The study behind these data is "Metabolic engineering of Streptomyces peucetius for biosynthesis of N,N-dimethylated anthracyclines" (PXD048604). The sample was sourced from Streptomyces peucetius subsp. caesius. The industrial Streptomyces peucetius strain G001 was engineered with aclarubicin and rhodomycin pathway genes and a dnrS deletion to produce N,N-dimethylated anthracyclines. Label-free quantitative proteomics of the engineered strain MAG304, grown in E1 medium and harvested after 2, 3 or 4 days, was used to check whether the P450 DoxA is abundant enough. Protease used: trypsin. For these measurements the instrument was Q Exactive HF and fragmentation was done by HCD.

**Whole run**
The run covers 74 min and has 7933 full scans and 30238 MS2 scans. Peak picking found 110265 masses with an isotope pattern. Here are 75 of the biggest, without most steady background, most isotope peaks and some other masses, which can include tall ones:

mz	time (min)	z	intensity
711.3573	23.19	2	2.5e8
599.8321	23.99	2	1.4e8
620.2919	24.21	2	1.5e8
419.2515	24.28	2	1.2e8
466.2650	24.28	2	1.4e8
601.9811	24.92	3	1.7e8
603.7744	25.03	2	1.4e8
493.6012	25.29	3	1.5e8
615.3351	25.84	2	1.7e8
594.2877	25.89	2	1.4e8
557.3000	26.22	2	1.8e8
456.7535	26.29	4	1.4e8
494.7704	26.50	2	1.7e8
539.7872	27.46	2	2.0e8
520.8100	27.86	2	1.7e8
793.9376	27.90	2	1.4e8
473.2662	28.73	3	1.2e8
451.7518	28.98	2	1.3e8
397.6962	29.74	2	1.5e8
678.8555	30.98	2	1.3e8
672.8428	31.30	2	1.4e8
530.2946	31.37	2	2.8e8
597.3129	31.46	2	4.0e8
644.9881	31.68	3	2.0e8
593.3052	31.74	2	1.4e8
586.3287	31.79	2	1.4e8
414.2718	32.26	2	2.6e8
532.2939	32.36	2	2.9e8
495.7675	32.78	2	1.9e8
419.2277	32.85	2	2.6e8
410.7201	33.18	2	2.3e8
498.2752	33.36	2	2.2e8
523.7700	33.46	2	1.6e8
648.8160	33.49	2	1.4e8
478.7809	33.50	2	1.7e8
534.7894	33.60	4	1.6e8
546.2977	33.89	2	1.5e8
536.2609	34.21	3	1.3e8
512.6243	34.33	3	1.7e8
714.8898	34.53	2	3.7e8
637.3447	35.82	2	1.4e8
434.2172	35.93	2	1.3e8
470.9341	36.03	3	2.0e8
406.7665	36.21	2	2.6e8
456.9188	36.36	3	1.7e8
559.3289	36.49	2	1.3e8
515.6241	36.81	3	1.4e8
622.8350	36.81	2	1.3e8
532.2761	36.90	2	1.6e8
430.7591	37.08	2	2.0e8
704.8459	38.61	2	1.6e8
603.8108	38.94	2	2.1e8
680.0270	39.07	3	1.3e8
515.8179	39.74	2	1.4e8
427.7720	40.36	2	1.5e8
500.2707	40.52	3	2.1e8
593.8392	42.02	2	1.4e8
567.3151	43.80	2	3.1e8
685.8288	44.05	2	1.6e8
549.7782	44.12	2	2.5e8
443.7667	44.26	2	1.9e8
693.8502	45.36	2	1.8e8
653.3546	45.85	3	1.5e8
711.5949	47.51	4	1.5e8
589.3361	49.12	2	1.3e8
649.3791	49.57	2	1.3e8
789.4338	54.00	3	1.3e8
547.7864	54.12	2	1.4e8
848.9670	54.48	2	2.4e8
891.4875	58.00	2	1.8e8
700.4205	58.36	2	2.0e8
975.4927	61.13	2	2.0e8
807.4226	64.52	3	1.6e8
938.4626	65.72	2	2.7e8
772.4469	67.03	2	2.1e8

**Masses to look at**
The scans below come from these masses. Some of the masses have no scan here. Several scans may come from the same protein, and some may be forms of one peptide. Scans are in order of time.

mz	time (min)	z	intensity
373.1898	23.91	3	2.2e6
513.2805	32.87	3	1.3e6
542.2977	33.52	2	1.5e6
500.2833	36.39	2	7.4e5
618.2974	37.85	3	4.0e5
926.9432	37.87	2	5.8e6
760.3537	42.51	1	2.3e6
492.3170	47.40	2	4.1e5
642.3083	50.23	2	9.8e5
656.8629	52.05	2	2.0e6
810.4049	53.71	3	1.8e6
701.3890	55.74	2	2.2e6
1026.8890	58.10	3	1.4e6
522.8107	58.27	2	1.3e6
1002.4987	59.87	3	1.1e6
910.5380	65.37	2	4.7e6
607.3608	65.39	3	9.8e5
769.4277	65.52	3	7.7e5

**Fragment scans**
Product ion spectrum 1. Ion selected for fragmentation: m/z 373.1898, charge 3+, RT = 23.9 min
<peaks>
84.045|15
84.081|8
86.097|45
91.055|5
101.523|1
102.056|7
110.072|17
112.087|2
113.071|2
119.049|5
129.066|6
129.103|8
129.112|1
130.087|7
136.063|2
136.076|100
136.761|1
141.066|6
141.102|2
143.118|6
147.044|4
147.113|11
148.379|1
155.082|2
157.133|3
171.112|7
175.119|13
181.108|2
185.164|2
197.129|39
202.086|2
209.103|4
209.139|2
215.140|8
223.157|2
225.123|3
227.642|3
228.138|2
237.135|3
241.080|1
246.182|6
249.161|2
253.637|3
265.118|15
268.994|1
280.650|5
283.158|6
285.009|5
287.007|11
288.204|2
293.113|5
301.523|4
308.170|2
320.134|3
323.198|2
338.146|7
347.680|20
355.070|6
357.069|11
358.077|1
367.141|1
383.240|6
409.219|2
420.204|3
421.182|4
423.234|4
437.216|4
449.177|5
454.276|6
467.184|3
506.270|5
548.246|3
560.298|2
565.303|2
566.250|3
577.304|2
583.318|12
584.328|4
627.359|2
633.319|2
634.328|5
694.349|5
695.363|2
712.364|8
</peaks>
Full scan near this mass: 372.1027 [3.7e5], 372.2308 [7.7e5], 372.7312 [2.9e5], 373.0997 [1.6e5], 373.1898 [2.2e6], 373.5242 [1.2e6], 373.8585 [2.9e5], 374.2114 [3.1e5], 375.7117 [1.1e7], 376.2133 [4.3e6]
Rank 1: ELYEEAHVK (0.99)
Annotated peaks: Imm-E-H2O 84.05, Imm-K-NH3 84.08, Imm-L/I 86.10, a1 102.06, Imm-H 110.07, y1-H2O 129.10, y1-NH3 130.09, Imm-Y 136.08, y1 147.11, internal AH-CO 181.11, internal AH 209.10, internal HV-CO 209.14, a2 215.14, b2-H2O 225.12, y4^2 227.64, internal HV 237.14, y2 246.18, internal YE-CO 265.12, y5-H2O^2 283.16, internal YE 293.11, internal AHV 308.17, internal EAH-H2O 320.13, internal EAH 338.15, y6-H2O^2 347.68, y3 383.24, internal EAHV 437.22, y4 454.28, y5 583.32, y6-H2O 694.35, y6 712.36

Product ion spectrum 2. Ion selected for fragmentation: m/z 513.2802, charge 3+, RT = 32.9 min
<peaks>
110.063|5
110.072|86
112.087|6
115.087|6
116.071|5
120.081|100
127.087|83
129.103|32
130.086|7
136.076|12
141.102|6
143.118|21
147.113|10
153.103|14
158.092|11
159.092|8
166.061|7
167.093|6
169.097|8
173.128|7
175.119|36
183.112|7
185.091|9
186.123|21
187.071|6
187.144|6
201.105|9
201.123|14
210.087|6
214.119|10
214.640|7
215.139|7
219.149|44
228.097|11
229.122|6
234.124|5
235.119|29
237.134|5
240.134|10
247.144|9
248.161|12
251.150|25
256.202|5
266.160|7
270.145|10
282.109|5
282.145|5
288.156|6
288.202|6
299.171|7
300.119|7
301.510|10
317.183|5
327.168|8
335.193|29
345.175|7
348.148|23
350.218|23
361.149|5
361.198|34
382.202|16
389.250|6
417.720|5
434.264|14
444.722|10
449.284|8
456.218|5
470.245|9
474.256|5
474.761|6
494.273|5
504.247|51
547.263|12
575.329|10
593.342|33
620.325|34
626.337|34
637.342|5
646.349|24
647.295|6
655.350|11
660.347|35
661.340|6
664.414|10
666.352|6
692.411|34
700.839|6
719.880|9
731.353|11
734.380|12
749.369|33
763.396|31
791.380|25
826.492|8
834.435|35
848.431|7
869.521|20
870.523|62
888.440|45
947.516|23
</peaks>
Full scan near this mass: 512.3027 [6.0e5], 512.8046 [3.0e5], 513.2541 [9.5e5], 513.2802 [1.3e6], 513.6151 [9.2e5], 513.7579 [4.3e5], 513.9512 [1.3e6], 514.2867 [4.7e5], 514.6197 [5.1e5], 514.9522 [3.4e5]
Rank 1: VFGSTVLAHGVGHTR (0.99)
Annotated peaks: Imm-H 110.07, Imm-R-NH3 112.09, Imm-F 120.08, y1-NH3 158.09, y1 175.12, internal GVG 214.12, a2 219.15, b2 247.14, internal STV-H2O 270.15, internal STV 288.16, internal GSTV 345.18, y7^2 382.20, y8^2 417.72, y4 470.25, y6 626.34, y13-H2O^2 637.34, y13^2 646.35, y14^2 719.88, y7 763.40, y8 834.44, y9 947.52

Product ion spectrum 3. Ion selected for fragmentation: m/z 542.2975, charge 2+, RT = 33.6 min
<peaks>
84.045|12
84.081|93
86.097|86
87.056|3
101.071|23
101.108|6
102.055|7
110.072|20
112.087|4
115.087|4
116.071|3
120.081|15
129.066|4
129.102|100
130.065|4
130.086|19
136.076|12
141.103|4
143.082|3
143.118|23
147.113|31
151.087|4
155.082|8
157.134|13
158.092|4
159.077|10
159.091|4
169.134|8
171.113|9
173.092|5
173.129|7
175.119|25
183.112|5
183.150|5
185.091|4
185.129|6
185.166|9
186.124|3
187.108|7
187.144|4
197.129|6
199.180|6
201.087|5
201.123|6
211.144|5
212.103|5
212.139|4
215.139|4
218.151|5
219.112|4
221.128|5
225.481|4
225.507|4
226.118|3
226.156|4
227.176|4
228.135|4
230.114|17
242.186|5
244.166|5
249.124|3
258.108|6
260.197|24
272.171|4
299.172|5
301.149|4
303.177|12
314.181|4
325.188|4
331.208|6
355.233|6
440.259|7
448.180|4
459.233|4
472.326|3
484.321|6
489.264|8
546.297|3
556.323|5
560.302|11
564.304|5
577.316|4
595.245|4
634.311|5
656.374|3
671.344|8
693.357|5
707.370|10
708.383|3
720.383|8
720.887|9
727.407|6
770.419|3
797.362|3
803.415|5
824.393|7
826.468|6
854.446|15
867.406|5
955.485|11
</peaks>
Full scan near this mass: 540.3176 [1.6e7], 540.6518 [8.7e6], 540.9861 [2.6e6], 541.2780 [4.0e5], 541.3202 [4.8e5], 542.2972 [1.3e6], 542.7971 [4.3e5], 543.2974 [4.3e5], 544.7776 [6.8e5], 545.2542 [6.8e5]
Rank 1: KTFFAGGDLK (0.99)
Annotated peaks: Imm-K-NH3 84.08, Imm-L/I 86.10, a1 101.11, Imm-F 120.08, y1-H2O 129.10, y1-NH3 130.09, y1 147.11, b2-H2O 212.14, y2-H2O 242.19, y2 260.20, y5 489.26, y6 560.30, b5-H2O 577.32, y7 707.37, b8 824.39, y8 854.45, y9 955.49
Probable second peptide in the scan: TGAAVVPLNPEHPPAR/3 at m/z 542.63, with b2 159.08, y1 175.12, b3 230.11, b4 301.15, y4 440.26, y7 803.42

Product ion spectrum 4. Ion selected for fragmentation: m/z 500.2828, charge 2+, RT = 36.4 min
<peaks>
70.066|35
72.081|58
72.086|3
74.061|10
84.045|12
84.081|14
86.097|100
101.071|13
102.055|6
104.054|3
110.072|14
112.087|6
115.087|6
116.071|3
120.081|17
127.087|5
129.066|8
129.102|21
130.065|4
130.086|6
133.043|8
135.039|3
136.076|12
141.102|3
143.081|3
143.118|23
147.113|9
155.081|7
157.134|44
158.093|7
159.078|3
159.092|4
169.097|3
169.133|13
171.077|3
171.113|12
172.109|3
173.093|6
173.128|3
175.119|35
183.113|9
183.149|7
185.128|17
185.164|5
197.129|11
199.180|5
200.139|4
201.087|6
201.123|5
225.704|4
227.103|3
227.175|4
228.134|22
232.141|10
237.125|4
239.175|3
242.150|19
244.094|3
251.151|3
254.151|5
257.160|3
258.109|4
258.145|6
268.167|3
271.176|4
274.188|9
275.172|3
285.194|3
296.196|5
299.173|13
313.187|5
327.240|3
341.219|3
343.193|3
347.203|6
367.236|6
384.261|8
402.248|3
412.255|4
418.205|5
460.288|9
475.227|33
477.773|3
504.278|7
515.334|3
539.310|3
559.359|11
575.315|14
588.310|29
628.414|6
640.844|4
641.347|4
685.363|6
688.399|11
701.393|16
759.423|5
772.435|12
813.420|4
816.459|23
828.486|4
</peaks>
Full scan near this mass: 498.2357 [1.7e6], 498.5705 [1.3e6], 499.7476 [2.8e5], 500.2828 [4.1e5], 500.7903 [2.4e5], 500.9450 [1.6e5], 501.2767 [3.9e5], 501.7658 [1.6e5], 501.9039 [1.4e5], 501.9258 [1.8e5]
Rank 1: AGVALLGGEGR (0.99)
Annotated peaks: Imm-V 72.08, Imm-E-H2O 84.05, Imm-L/I 86.10, a2 101.07, Imm-E 102.06, Imm-R-NH3 112.09, b2 129.07, y1-NH3 158.09, y1 175.12, a3 200.14, b3 228.13, y2 232.14, internal GGE 244.09, a4 271.18, b4 299.17, internal GVAL 341.22, a5 384.26, b5 412.26, y4 418.21, y5 475.23, y6 588.31, y7 701.39, y8 772.44

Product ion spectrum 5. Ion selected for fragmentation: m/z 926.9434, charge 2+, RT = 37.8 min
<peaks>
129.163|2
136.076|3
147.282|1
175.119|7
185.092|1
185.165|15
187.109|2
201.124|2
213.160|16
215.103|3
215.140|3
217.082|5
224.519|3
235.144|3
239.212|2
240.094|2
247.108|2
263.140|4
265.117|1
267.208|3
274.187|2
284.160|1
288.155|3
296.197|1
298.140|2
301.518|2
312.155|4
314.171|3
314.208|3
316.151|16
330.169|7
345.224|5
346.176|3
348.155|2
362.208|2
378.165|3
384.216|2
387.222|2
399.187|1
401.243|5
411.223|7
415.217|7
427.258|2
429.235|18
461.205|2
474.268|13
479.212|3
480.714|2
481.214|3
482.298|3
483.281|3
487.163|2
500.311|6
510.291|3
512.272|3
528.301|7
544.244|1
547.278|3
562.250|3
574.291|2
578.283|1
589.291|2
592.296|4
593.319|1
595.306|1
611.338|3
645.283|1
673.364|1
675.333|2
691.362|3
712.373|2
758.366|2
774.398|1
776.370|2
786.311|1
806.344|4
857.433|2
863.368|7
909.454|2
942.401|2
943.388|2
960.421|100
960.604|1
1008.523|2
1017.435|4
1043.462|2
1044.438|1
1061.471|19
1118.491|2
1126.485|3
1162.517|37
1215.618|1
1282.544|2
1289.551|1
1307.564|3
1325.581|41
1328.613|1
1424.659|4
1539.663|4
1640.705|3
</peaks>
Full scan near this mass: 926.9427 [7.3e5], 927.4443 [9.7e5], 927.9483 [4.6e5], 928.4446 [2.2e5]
Rank 1: VLTDVYTTPGGC[Carbamidomethyl]DEAVR (0.99)
Annotated peaks: Imm-Y 136.08, y1 175.12, a2 185.17, internal DV-CO 187.11, b2 213.16, internal DV 215.10, internal LT 215.14, internal TD 217.08, internal VY-CO 235.14, internal YT-H2O 247.11, internal VY 263.14, internal YT 265.12, y2 274.19, b3-H2O 296.20, internal TDV-H2O 298.14, internal LTD-H2O 312.16, b3 314.21, internal TDV 316.15, internal LTD 330.17, y3 345.22, internal DVY 378.17, a4 401.24, b4-H2O 411.22, b4 429.24, y4 474.27, internal TDVY 479.21, y9^2 480.71, y9^2 isotope 481.21, internal PGGC[Carbamidomethyl]D 487.16, a5 500.31, b5-H2O 510.29, b5 528.30, y5 589.29, b6 691.36, b7-H2O 774.40, y7 806.34, y8 863.37, y9-H2O 942.40, y9-NH3 943.39, y9 960.42, y10-H2O 1043.46, y10-NH3 1044.44, y10 1061.47, y11 1162.52, y12-H2O 1307.56, y12 1325.58, y13 1424.66, y14 1539.66

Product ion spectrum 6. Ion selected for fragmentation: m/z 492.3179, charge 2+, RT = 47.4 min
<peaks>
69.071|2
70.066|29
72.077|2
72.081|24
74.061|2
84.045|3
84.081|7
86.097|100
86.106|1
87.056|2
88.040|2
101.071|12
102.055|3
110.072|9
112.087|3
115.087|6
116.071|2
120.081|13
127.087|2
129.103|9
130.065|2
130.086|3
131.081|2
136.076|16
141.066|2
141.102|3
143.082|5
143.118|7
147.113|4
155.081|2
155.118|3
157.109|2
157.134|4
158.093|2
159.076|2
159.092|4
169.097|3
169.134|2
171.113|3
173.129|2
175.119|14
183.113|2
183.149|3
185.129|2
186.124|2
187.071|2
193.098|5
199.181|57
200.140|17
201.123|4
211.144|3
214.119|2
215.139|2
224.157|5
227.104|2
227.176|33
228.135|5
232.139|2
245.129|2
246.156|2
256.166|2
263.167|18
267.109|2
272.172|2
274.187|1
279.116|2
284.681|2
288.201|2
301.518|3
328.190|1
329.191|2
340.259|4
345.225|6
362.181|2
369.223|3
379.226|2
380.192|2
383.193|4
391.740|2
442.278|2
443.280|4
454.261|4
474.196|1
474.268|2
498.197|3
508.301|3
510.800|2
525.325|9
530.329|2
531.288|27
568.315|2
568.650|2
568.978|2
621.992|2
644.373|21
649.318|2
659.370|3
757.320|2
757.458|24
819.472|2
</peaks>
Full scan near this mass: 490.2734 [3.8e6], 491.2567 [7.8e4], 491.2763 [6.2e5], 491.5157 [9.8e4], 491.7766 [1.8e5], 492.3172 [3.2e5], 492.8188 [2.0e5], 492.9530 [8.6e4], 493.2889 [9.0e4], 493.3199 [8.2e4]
Rank 1: LIIIGEVAR (0.99)
Annotated peaks: Imm-V 72.08, Imm-E-H2O 84.05, Imm-L/I 86.10, Imm-E 102.06, Imm-R-NH3 112.09, internal IG-CO 143.12, y1-H2O 157.11, y1-NH3 158.09, internal GE-CO 159.08, internal IG 171.11, y1 175.12, internal GE 187.07, a2 199.18, b2 227.18, y2 246.16, b3 340.26, y3 345.23, y4 474.27, y5 531.29, y6 644.37, y7 757.46

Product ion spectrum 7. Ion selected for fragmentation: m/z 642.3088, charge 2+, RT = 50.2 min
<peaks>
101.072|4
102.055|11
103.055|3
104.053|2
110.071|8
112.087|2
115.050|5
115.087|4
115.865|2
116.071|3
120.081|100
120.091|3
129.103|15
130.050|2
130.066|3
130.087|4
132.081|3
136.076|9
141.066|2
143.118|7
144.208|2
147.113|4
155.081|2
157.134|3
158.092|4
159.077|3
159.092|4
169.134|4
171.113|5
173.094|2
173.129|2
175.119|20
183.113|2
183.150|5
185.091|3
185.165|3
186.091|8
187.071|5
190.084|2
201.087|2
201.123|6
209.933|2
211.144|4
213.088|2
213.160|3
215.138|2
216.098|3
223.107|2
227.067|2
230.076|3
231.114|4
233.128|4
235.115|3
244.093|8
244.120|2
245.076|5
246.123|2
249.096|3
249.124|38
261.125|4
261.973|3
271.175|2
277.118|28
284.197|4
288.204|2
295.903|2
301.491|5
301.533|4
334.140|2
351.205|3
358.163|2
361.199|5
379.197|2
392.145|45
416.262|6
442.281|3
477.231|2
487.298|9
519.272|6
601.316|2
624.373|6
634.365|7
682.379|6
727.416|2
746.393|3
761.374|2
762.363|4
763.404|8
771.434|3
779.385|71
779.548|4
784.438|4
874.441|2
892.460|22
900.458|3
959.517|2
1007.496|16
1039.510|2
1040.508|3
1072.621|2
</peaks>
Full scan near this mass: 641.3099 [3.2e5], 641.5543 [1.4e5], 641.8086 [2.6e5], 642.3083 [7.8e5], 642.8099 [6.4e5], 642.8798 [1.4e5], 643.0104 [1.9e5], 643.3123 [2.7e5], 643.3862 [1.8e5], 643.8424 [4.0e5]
Rank 1: FEDLPYSAWR (0.99)
Annotated peaks: Imm-E 102.06, Imm-R-NH3 112.09, Imm-F 120.08, Imm-Y 136.08, internal SA-H2O 141.07, y1-NH3 158.09, internal SA 159.08, Imm-W 159.09, y1 175.12, internal LP-CO 183.15, internal LP 211.14, internal ED-H2O 227.07, internal PY-CO 233.13, internal ED 245.08, a2 249.12, internal PY 261.13, b2 277.12, internal EDL 358.16, y2 361.20, b3 392.15, y4 519.27, y6-H2O 761.37, y6-NH3 762.36, y6 779.39, y7 892.46, y8 1007.50

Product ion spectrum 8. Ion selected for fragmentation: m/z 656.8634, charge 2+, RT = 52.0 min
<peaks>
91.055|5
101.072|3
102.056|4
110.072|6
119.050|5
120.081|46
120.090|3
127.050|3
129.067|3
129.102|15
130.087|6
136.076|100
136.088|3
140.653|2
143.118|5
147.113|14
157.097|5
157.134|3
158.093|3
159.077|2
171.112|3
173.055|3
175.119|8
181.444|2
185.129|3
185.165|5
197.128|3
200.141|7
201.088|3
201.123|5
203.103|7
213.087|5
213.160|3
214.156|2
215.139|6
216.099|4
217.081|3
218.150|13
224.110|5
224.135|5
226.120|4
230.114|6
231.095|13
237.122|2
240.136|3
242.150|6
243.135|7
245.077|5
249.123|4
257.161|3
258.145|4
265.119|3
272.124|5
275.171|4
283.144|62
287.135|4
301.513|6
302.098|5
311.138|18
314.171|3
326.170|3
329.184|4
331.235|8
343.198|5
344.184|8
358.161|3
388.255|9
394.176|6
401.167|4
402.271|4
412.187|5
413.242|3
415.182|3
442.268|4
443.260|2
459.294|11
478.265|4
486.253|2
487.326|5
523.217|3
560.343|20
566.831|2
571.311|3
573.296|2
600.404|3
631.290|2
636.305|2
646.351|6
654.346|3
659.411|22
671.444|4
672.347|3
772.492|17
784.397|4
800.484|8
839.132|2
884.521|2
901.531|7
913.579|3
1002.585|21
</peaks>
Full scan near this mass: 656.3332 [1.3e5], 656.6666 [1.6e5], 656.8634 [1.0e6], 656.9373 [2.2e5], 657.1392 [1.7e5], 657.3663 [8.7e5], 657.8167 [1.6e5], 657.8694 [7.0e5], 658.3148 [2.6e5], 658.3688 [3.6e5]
Rank 1: YFTELVTGAIAK (0.99)
Annotated peaks: internal GA-CO 101.07, Imm-E 102.06, Imm-F 120.08, internal GA 129.07, y1-H2O 129.10, y1-NH3 130.09, Imm-Y 136.08, y1 147.11, internal AI-CO 157.13, internal TG 159.08, internal AI 185.13, internal LV-CO 185.17, y2-H2O 200.14, y2-NH3 201.12, internal LV 213.16, internal EL-CO 215.14, y2 218.15, internal TGA 230.11, internal VTG-H2O 240.14, internal GAI 242.15, internal EL 243.14, internal FT 249.12, internal VTG 258.15, a2 283.14, b2 311.14, internal TEL-H2O 326.17, internal VTGA 329.18, y3 331.24, internal TGAI 343.20, internal TEL 344.18, b3-H2O 394.18, y4 402.27, b3 412.19, y5-NH3 442.27, y5 459.29, b4-H2O 523.22, y6 560.34, b5-H2O 636.31, y7 659.41, y8 772.49, y9 901.53, y10 1002.59

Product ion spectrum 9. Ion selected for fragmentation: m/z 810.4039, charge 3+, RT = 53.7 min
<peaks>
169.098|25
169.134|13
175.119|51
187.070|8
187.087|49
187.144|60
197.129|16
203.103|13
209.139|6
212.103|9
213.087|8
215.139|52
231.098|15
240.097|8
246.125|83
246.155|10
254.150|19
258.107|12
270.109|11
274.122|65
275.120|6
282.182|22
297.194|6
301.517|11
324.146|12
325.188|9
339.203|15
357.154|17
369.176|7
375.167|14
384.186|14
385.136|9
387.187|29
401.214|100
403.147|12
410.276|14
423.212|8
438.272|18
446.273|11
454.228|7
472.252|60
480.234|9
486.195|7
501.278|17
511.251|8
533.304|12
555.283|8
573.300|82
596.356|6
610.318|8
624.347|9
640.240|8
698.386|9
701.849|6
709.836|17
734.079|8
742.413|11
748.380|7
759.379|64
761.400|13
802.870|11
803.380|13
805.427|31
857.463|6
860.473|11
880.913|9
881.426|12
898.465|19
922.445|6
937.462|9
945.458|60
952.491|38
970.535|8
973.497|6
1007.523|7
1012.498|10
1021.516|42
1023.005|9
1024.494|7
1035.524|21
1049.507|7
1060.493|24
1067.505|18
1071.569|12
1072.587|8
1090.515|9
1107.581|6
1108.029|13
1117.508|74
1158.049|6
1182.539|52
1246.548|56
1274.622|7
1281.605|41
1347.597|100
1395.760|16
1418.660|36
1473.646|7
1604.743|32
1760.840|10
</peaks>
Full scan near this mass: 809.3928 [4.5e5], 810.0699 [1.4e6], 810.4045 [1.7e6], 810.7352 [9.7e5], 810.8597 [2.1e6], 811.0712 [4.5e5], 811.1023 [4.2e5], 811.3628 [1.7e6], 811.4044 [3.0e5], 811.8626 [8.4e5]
Rank 1: LTGDPALGVWHVDDFGSQSTVAR isolated at M+1 (0.99)
Annotated peaks: y1 175.12, a2 187.14, b2-H2O 197.13, b2 215.14, y2 246.16, b3-H2O 254.15, internal GDP 270.11, internal PAL 282.18, internal PALG 339.20, b4-H2O 369.18, b4 387.19, internal VWH 423.21, internal PALGV 438.27, y4 446.27, internal GVWH 480.23, y5 533.30, b6 555.28, internal PALGVW 624.35, y13^2 709.84, y14^2 802.87, b15-H2O^2 803.38, y8 805.43, y16^2 880.91, y17^2 937.46, y9 952.49, y19-H2O^2 1012.50, y19^2 1021.52, y10-H2O 1049.51, y10 1067.51, y22^2 1158.05, y11 1182.54, y12 1281.61, y13 1418.66, y14 1604.74, y16 1760.84

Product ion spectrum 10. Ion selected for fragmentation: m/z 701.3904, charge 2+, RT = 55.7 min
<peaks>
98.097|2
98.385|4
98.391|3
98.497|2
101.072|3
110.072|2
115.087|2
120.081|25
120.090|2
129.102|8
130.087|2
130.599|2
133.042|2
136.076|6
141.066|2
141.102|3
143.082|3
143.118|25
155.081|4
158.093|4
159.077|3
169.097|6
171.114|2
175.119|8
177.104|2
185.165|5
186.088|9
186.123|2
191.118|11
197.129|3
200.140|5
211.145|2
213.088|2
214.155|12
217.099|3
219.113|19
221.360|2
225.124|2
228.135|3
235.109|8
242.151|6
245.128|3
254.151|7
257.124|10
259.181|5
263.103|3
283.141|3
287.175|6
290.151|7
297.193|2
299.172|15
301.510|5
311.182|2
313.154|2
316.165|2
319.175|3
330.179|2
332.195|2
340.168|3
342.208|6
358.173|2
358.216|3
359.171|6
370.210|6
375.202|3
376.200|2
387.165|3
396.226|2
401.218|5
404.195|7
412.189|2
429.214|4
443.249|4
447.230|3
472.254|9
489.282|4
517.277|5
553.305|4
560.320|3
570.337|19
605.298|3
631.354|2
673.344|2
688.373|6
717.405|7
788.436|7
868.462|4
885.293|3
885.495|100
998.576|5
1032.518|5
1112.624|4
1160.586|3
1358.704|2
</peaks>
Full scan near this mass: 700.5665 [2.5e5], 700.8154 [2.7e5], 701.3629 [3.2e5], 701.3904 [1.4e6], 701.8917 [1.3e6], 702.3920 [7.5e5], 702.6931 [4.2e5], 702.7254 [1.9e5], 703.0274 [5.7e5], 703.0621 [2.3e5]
Rank 1: FAANLPAFPANLR (0.99)
Annotated peaks: internal AA-CO 115.09, Imm-F 120.08, internal PA-CO 141.10, internal AA 143.08, y1-NH3 158.09, internal PA 169.10, y1 175.12, internal AN 186.09, a2 191.12, internal NL-CO 200.14, internal LP 211.15, b2 219.11, internal NL 228.14, internal FP 245.13, internal AAN 257.12, internal PAN 283.14, b3 290.15, internal ANL 299.17, internal PAF 316.17, internal AANL 370.21, a4 376.20, b4-NH3 387.17, internal ANLP 396.23, b4 404.20, y8^2 443.25, a5 489.28, b5 517.28, y5-NH3 553.31, y5 570.34, y6 717.41, y7 788.44, y8-NH3 868.46, y8 885.50, y9 998.58, y10 1112.62

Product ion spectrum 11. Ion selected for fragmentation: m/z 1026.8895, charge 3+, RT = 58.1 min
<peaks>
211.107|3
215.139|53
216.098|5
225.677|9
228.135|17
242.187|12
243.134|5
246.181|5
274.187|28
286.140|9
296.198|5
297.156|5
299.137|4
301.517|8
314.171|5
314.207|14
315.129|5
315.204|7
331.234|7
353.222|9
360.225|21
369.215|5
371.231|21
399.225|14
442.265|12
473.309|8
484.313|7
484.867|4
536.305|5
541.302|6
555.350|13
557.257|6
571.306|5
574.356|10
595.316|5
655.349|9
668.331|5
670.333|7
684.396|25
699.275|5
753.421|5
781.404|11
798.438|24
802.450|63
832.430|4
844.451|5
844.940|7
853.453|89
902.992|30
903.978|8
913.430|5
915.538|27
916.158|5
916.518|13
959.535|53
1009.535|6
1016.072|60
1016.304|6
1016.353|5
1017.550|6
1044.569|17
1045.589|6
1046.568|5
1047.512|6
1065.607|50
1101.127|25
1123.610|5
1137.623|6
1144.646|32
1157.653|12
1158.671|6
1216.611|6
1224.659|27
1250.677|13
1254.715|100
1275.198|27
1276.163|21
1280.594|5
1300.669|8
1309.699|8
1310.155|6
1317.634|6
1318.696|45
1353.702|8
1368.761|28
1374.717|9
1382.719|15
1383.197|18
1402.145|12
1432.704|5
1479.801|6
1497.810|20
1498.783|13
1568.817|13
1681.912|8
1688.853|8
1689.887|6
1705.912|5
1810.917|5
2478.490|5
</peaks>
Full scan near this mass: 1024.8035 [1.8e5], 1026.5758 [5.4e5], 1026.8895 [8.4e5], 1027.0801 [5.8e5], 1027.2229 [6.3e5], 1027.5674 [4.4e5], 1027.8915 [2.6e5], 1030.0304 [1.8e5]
Rank 1: TLVQSTC[Carbamidomethyl]SAVLLVPGLEGARPEQLSPQAR isolated at M+1 (0.90)
Annotated peaks: b2 215.14, internal QS 216.10, internal VQ 228.14, internal LE 243.13, b3-H2O 296.20, internal PQA 297.16, b3 314.21, internal SAVL 371.23, b4 442.27, y12^2 655.35, y16-H2O^2 844.45, y16-NH3^2 844.94, y16^2 853.45, y17^2 902.99, y18^2 959.54, y19^2 1016.07, b10 1047.51, y20^2 1065.61, y21^2 1101.13, y22^2 1144.65, y23^2 1224.66, y24^2 1275.20, y12 1309.70, y25^2 1318.70, y26^2 1382.72, y28-H2O^2 1479.80, y16-NH3 1688.85, y16 1705.91

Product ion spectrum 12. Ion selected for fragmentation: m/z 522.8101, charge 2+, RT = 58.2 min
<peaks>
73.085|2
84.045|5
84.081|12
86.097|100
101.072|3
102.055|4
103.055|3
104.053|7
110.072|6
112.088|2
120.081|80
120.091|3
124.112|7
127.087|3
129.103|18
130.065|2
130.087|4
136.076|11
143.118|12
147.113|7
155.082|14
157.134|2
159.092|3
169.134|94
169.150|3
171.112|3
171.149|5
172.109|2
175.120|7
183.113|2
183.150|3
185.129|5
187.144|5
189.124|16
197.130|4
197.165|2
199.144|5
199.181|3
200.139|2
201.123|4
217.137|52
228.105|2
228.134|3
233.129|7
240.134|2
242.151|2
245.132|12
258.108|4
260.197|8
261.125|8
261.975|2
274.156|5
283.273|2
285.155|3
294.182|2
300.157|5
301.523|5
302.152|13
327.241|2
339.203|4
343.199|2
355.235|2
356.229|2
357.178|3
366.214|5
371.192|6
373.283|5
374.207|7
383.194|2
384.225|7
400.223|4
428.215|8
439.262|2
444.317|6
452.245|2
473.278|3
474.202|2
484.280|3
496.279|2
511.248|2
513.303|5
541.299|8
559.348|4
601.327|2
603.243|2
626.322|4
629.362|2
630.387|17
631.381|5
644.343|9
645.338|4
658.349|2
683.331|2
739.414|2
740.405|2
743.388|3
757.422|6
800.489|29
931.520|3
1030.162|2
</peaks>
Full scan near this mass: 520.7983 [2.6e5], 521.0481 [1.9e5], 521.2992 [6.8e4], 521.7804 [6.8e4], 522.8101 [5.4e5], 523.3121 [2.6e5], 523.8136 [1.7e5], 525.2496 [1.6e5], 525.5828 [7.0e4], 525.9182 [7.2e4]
Rank 1: LMGIADALLK (0.99)
Annotated peaks: Imm-K-NH3 84.08, Imm-L/I 86.10, Imm-M 104.05, y1-H2O 129.10, y1-NH3 130.09, y1 147.11, a2 217.14, internal GIA 242.15, b2 245.13, internal ADA 258.11, y2 260.20, a3 274.16, internal IAD 300.16, b3 302.15, internal GIAD 357.18, internal IADA 371.19, y3 373.28, y4 444.32, y5 559.35, y6 630.39, y8 800.49, y9 931.52

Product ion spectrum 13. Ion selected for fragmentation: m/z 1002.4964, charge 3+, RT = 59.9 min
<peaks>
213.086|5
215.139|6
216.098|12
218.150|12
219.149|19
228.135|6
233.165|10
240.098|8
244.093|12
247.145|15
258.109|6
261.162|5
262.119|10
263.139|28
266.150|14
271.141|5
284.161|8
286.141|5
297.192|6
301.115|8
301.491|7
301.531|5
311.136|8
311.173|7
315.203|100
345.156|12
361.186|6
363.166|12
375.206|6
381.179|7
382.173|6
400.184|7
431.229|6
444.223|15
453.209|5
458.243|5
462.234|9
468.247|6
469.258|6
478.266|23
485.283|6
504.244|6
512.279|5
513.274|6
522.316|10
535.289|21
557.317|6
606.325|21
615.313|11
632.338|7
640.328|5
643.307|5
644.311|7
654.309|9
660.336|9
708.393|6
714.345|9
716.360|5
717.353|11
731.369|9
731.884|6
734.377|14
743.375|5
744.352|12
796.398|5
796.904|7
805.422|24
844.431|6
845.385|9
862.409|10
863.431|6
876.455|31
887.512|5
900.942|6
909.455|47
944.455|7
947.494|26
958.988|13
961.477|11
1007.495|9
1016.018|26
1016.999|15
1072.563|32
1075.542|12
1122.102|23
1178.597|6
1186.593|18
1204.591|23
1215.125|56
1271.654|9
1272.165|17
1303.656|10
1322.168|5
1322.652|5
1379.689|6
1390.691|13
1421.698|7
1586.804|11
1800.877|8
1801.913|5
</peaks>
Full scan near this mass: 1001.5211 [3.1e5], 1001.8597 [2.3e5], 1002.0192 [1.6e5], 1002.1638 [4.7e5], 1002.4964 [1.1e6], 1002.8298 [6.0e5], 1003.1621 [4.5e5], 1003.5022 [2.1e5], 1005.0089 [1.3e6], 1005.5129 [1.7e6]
Rank 1: FINEGVAMVGEGVDPVSVEQAAAQAGYPAK isolated at M+1 (0.99)
Annotated peaks: internal DP 213.09, internal NE-CO 216.10, y2 218.15, internal IN 228.14, a2 233.17, internal EQ-H2O 240.10, internal NE 244.09, internal EQ 258.11, b2 261.16, internal PVS-H2O 266.15, internal QAA 271.14, internal PVS 284.16, internal EGV 286.14, y3-H2O 297.19, internal NEG 301.12, y3 315.20, b3 375.21, internal NEGV 400.18, y4 478.27, b4 504.24, y5 535.29, y6 606.33, a6 632.34, internal PVSVEQ 640.33, b6-NH3 643.31, b6-NH3 isotope 644.31, b6 660.34, b7-NH3 714.35, y7-NH3 717.35, b7 731.37, y7 734.38, y8 805.42, b8-NH3 845.39, b8 862.41, y9 876.46, y18^2 900.94, b9-NH3 944.46, y10 947.49, b9 961.48, y11 1075.54, y12-H2O 1186.59, y12 1204.59, b13 1303.66, y14 1390.69, y16 1586.80, b18 1800.88

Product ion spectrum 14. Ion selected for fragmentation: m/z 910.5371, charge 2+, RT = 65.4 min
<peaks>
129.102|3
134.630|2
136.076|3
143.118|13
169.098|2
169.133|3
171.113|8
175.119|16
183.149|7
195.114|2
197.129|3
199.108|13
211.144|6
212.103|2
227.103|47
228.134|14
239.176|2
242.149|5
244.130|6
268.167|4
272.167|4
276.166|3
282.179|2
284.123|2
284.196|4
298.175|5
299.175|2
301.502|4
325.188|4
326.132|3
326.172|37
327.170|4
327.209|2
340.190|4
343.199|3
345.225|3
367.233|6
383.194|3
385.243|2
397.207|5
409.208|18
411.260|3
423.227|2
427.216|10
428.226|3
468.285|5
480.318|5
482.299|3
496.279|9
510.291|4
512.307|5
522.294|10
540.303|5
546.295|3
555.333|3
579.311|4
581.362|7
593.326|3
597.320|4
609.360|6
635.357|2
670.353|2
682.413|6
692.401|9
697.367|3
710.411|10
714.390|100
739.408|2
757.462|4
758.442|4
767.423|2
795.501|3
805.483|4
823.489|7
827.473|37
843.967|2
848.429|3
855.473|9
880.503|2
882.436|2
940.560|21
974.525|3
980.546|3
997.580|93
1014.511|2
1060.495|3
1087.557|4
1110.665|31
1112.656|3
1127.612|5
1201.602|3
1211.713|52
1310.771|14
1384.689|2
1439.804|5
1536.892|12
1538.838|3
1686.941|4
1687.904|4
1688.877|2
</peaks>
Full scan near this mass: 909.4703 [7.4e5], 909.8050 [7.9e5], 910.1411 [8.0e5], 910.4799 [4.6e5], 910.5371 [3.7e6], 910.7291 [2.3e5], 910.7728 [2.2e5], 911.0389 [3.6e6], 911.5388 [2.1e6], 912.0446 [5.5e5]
Rank 1: IGLPEVTLGLLPAGGGVTR (0.99)
Annotated peaks: a2 143.12, internal PA 169.10, b2 171.11, y1 175.12, internal LP-CO 183.15, internal PE-CO 199.11, internal LP 211.14, internal PE 227.10, internal GLP 268.17, y2 276.17, internal LPA 282.18, b3 284.20, internal PEV 326.17, internal TLGL 385.24, internal GLPE 397.21, internal PEVT 427.22, a5 482.30, b5 510.29, internal PEVTL 540.30, y6 546.30, a6 581.36, internal PEVTLG 597.32, b6 609.36, a7 682.41, b7-H2O 692.40, y8-NH3 697.37, b7 710.41, y8 714.39, a8 795.50, b8-H2O 805.48, b8 823.49, y9 827.47, b9 880.50, y10 940.56, y11-NH3 980.55, y11 997.58, y12 1110.67, y13 1211.71, y14 1310.77, y15 1439.80, y16 1536.89

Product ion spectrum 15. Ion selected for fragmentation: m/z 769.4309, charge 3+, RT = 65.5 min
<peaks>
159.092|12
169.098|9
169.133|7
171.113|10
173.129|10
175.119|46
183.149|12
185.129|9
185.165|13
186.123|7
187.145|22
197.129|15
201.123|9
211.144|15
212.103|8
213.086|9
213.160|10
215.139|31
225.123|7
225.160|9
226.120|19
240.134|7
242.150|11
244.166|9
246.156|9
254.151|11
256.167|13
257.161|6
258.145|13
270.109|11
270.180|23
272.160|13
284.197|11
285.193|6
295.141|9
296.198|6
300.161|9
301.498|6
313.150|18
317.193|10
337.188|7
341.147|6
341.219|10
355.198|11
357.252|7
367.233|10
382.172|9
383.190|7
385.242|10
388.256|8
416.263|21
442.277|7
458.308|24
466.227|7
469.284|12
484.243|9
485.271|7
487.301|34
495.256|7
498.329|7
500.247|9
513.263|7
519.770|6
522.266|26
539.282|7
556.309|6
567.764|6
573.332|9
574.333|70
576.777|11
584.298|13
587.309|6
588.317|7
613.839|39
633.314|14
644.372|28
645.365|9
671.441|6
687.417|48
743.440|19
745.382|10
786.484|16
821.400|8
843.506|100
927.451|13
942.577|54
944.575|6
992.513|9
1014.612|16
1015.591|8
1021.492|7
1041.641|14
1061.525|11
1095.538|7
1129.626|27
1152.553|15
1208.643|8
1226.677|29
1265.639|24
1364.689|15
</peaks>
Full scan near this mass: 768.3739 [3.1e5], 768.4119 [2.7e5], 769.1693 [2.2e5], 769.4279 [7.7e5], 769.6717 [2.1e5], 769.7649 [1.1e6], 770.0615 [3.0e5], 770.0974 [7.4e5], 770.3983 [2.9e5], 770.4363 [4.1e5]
Rank 1: GVLAGELHNTC[Carbamidomethyl]LVVGVLSAVAAR (0.99)
Annotated peaks: y1 175.12, internal SAV-H2O 240.13, internal LAG 242.15, y2 246.16, internal LSA-H2O 254.15, internal VVG 256.17, internal SAV 258.15, b3 270.18, internal LSA 272.16, internal VLA 284.20, y3 317.19, b4 341.22, y4 416.26, y5 487.30, b11-H2O^2 567.76, y6 574.33, b11^2 576.78, b12^2 633.31, y7 687.42, y8 786.48, y9 843.51, y10 942.58, b10 992.51, y11 1041.64, b11 1152.55, b12 1265.64, b13 1364.69

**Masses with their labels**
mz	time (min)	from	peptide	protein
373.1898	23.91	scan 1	ELYEEAHVK	NUDIX hydrolase (A0ABY6I303)
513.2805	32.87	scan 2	VFGSTVLAHGVGHTR	-
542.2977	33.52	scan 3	KTFFAGGDLK	3-hydroxyacyl-CoA dehydrogenase NAD-binding domain-containing protein (A0ABY6IG40)
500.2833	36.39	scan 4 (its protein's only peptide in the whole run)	AGVALLGGEGR	Alkaline phosphatase family protein (A0ABY6ID42) (rests on one peptide)
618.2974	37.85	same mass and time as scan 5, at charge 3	VLTDVYTTPGGC[Carbamidomethyl]DEAVR	NUDIX hydrolase (A0ABY6I303)
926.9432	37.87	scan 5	VLTDVYTTPGGC[Carbamidomethyl]DEAVR	NUDIX hydrolase (A0ABY6I303)
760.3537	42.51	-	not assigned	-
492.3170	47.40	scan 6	LIIIGEVAR	-
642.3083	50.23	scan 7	FEDLPYSAWR	-
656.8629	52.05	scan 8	YFTELVTGAIAK	3-hydroxyacyl-CoA dehydrogenase NAD-binding domain-containing protein (A0ABY6IG40)
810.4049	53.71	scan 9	LTGDPALGVWHVDDFGSQSTVAR isolated at M+1	-
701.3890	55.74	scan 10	FAANLPAFPANLR	3-hydroxyacyl-CoA dehydrogenase NAD-binding domain-containing protein (A0ABY6IG40)
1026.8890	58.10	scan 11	TLVQSTC[Carbamidomethyl]SAVLLVPGLEGARPEQLSPQAR isolated at M+1	-
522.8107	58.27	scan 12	LMGIADALLK	3-hydroxyacyl-CoA dehydrogenase NAD-binding domain-containing protein (A0ABY6IG40)
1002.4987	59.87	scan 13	FINEGVAMVGEGVDPVSVEQAAAQAGYPAK isolated at M+1	3-hydroxyacyl-CoA dehydrogenase NAD-binding domain-containing protein (A0ABY6IG40)
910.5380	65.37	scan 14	IGLPEVTLGLLPAGGGVTR	3-hydroxyacyl-CoA dehydrogenase NAD-binding domain-containing protein (A0ABY6IG40)
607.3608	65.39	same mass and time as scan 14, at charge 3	IGLPEVTLGLLPAGGGVTR	3-hydroxyacyl-CoA dehydrogenase NAD-binding domain-containing protein (A0ABY6IG40)
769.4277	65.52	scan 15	GVLAGELHNTC[Carbamidomethyl]LVVGVLSAVAAR	NUDIX hydrolase (A0ABY6I303)

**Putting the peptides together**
- Scans 1, 5 and 15: 3 peptides of NUDIX hydrolase (OGH68_07670, A0ABY6I303). These scans cover residues 97-105, 111-127 and 164-186 of its 208 residues.
- Scans 3, 8, 10, 12, 13 and 14: 6 peptides of 3-hydroxyacyl-CoA dehydrogenase NAD-binding domain-containing protein (OGH68_32585, A0ABY6IG40). These scans cover residues 63-72, 138-156, 160-169, 233-245, 281-292 and 513-542 of its 724 residues.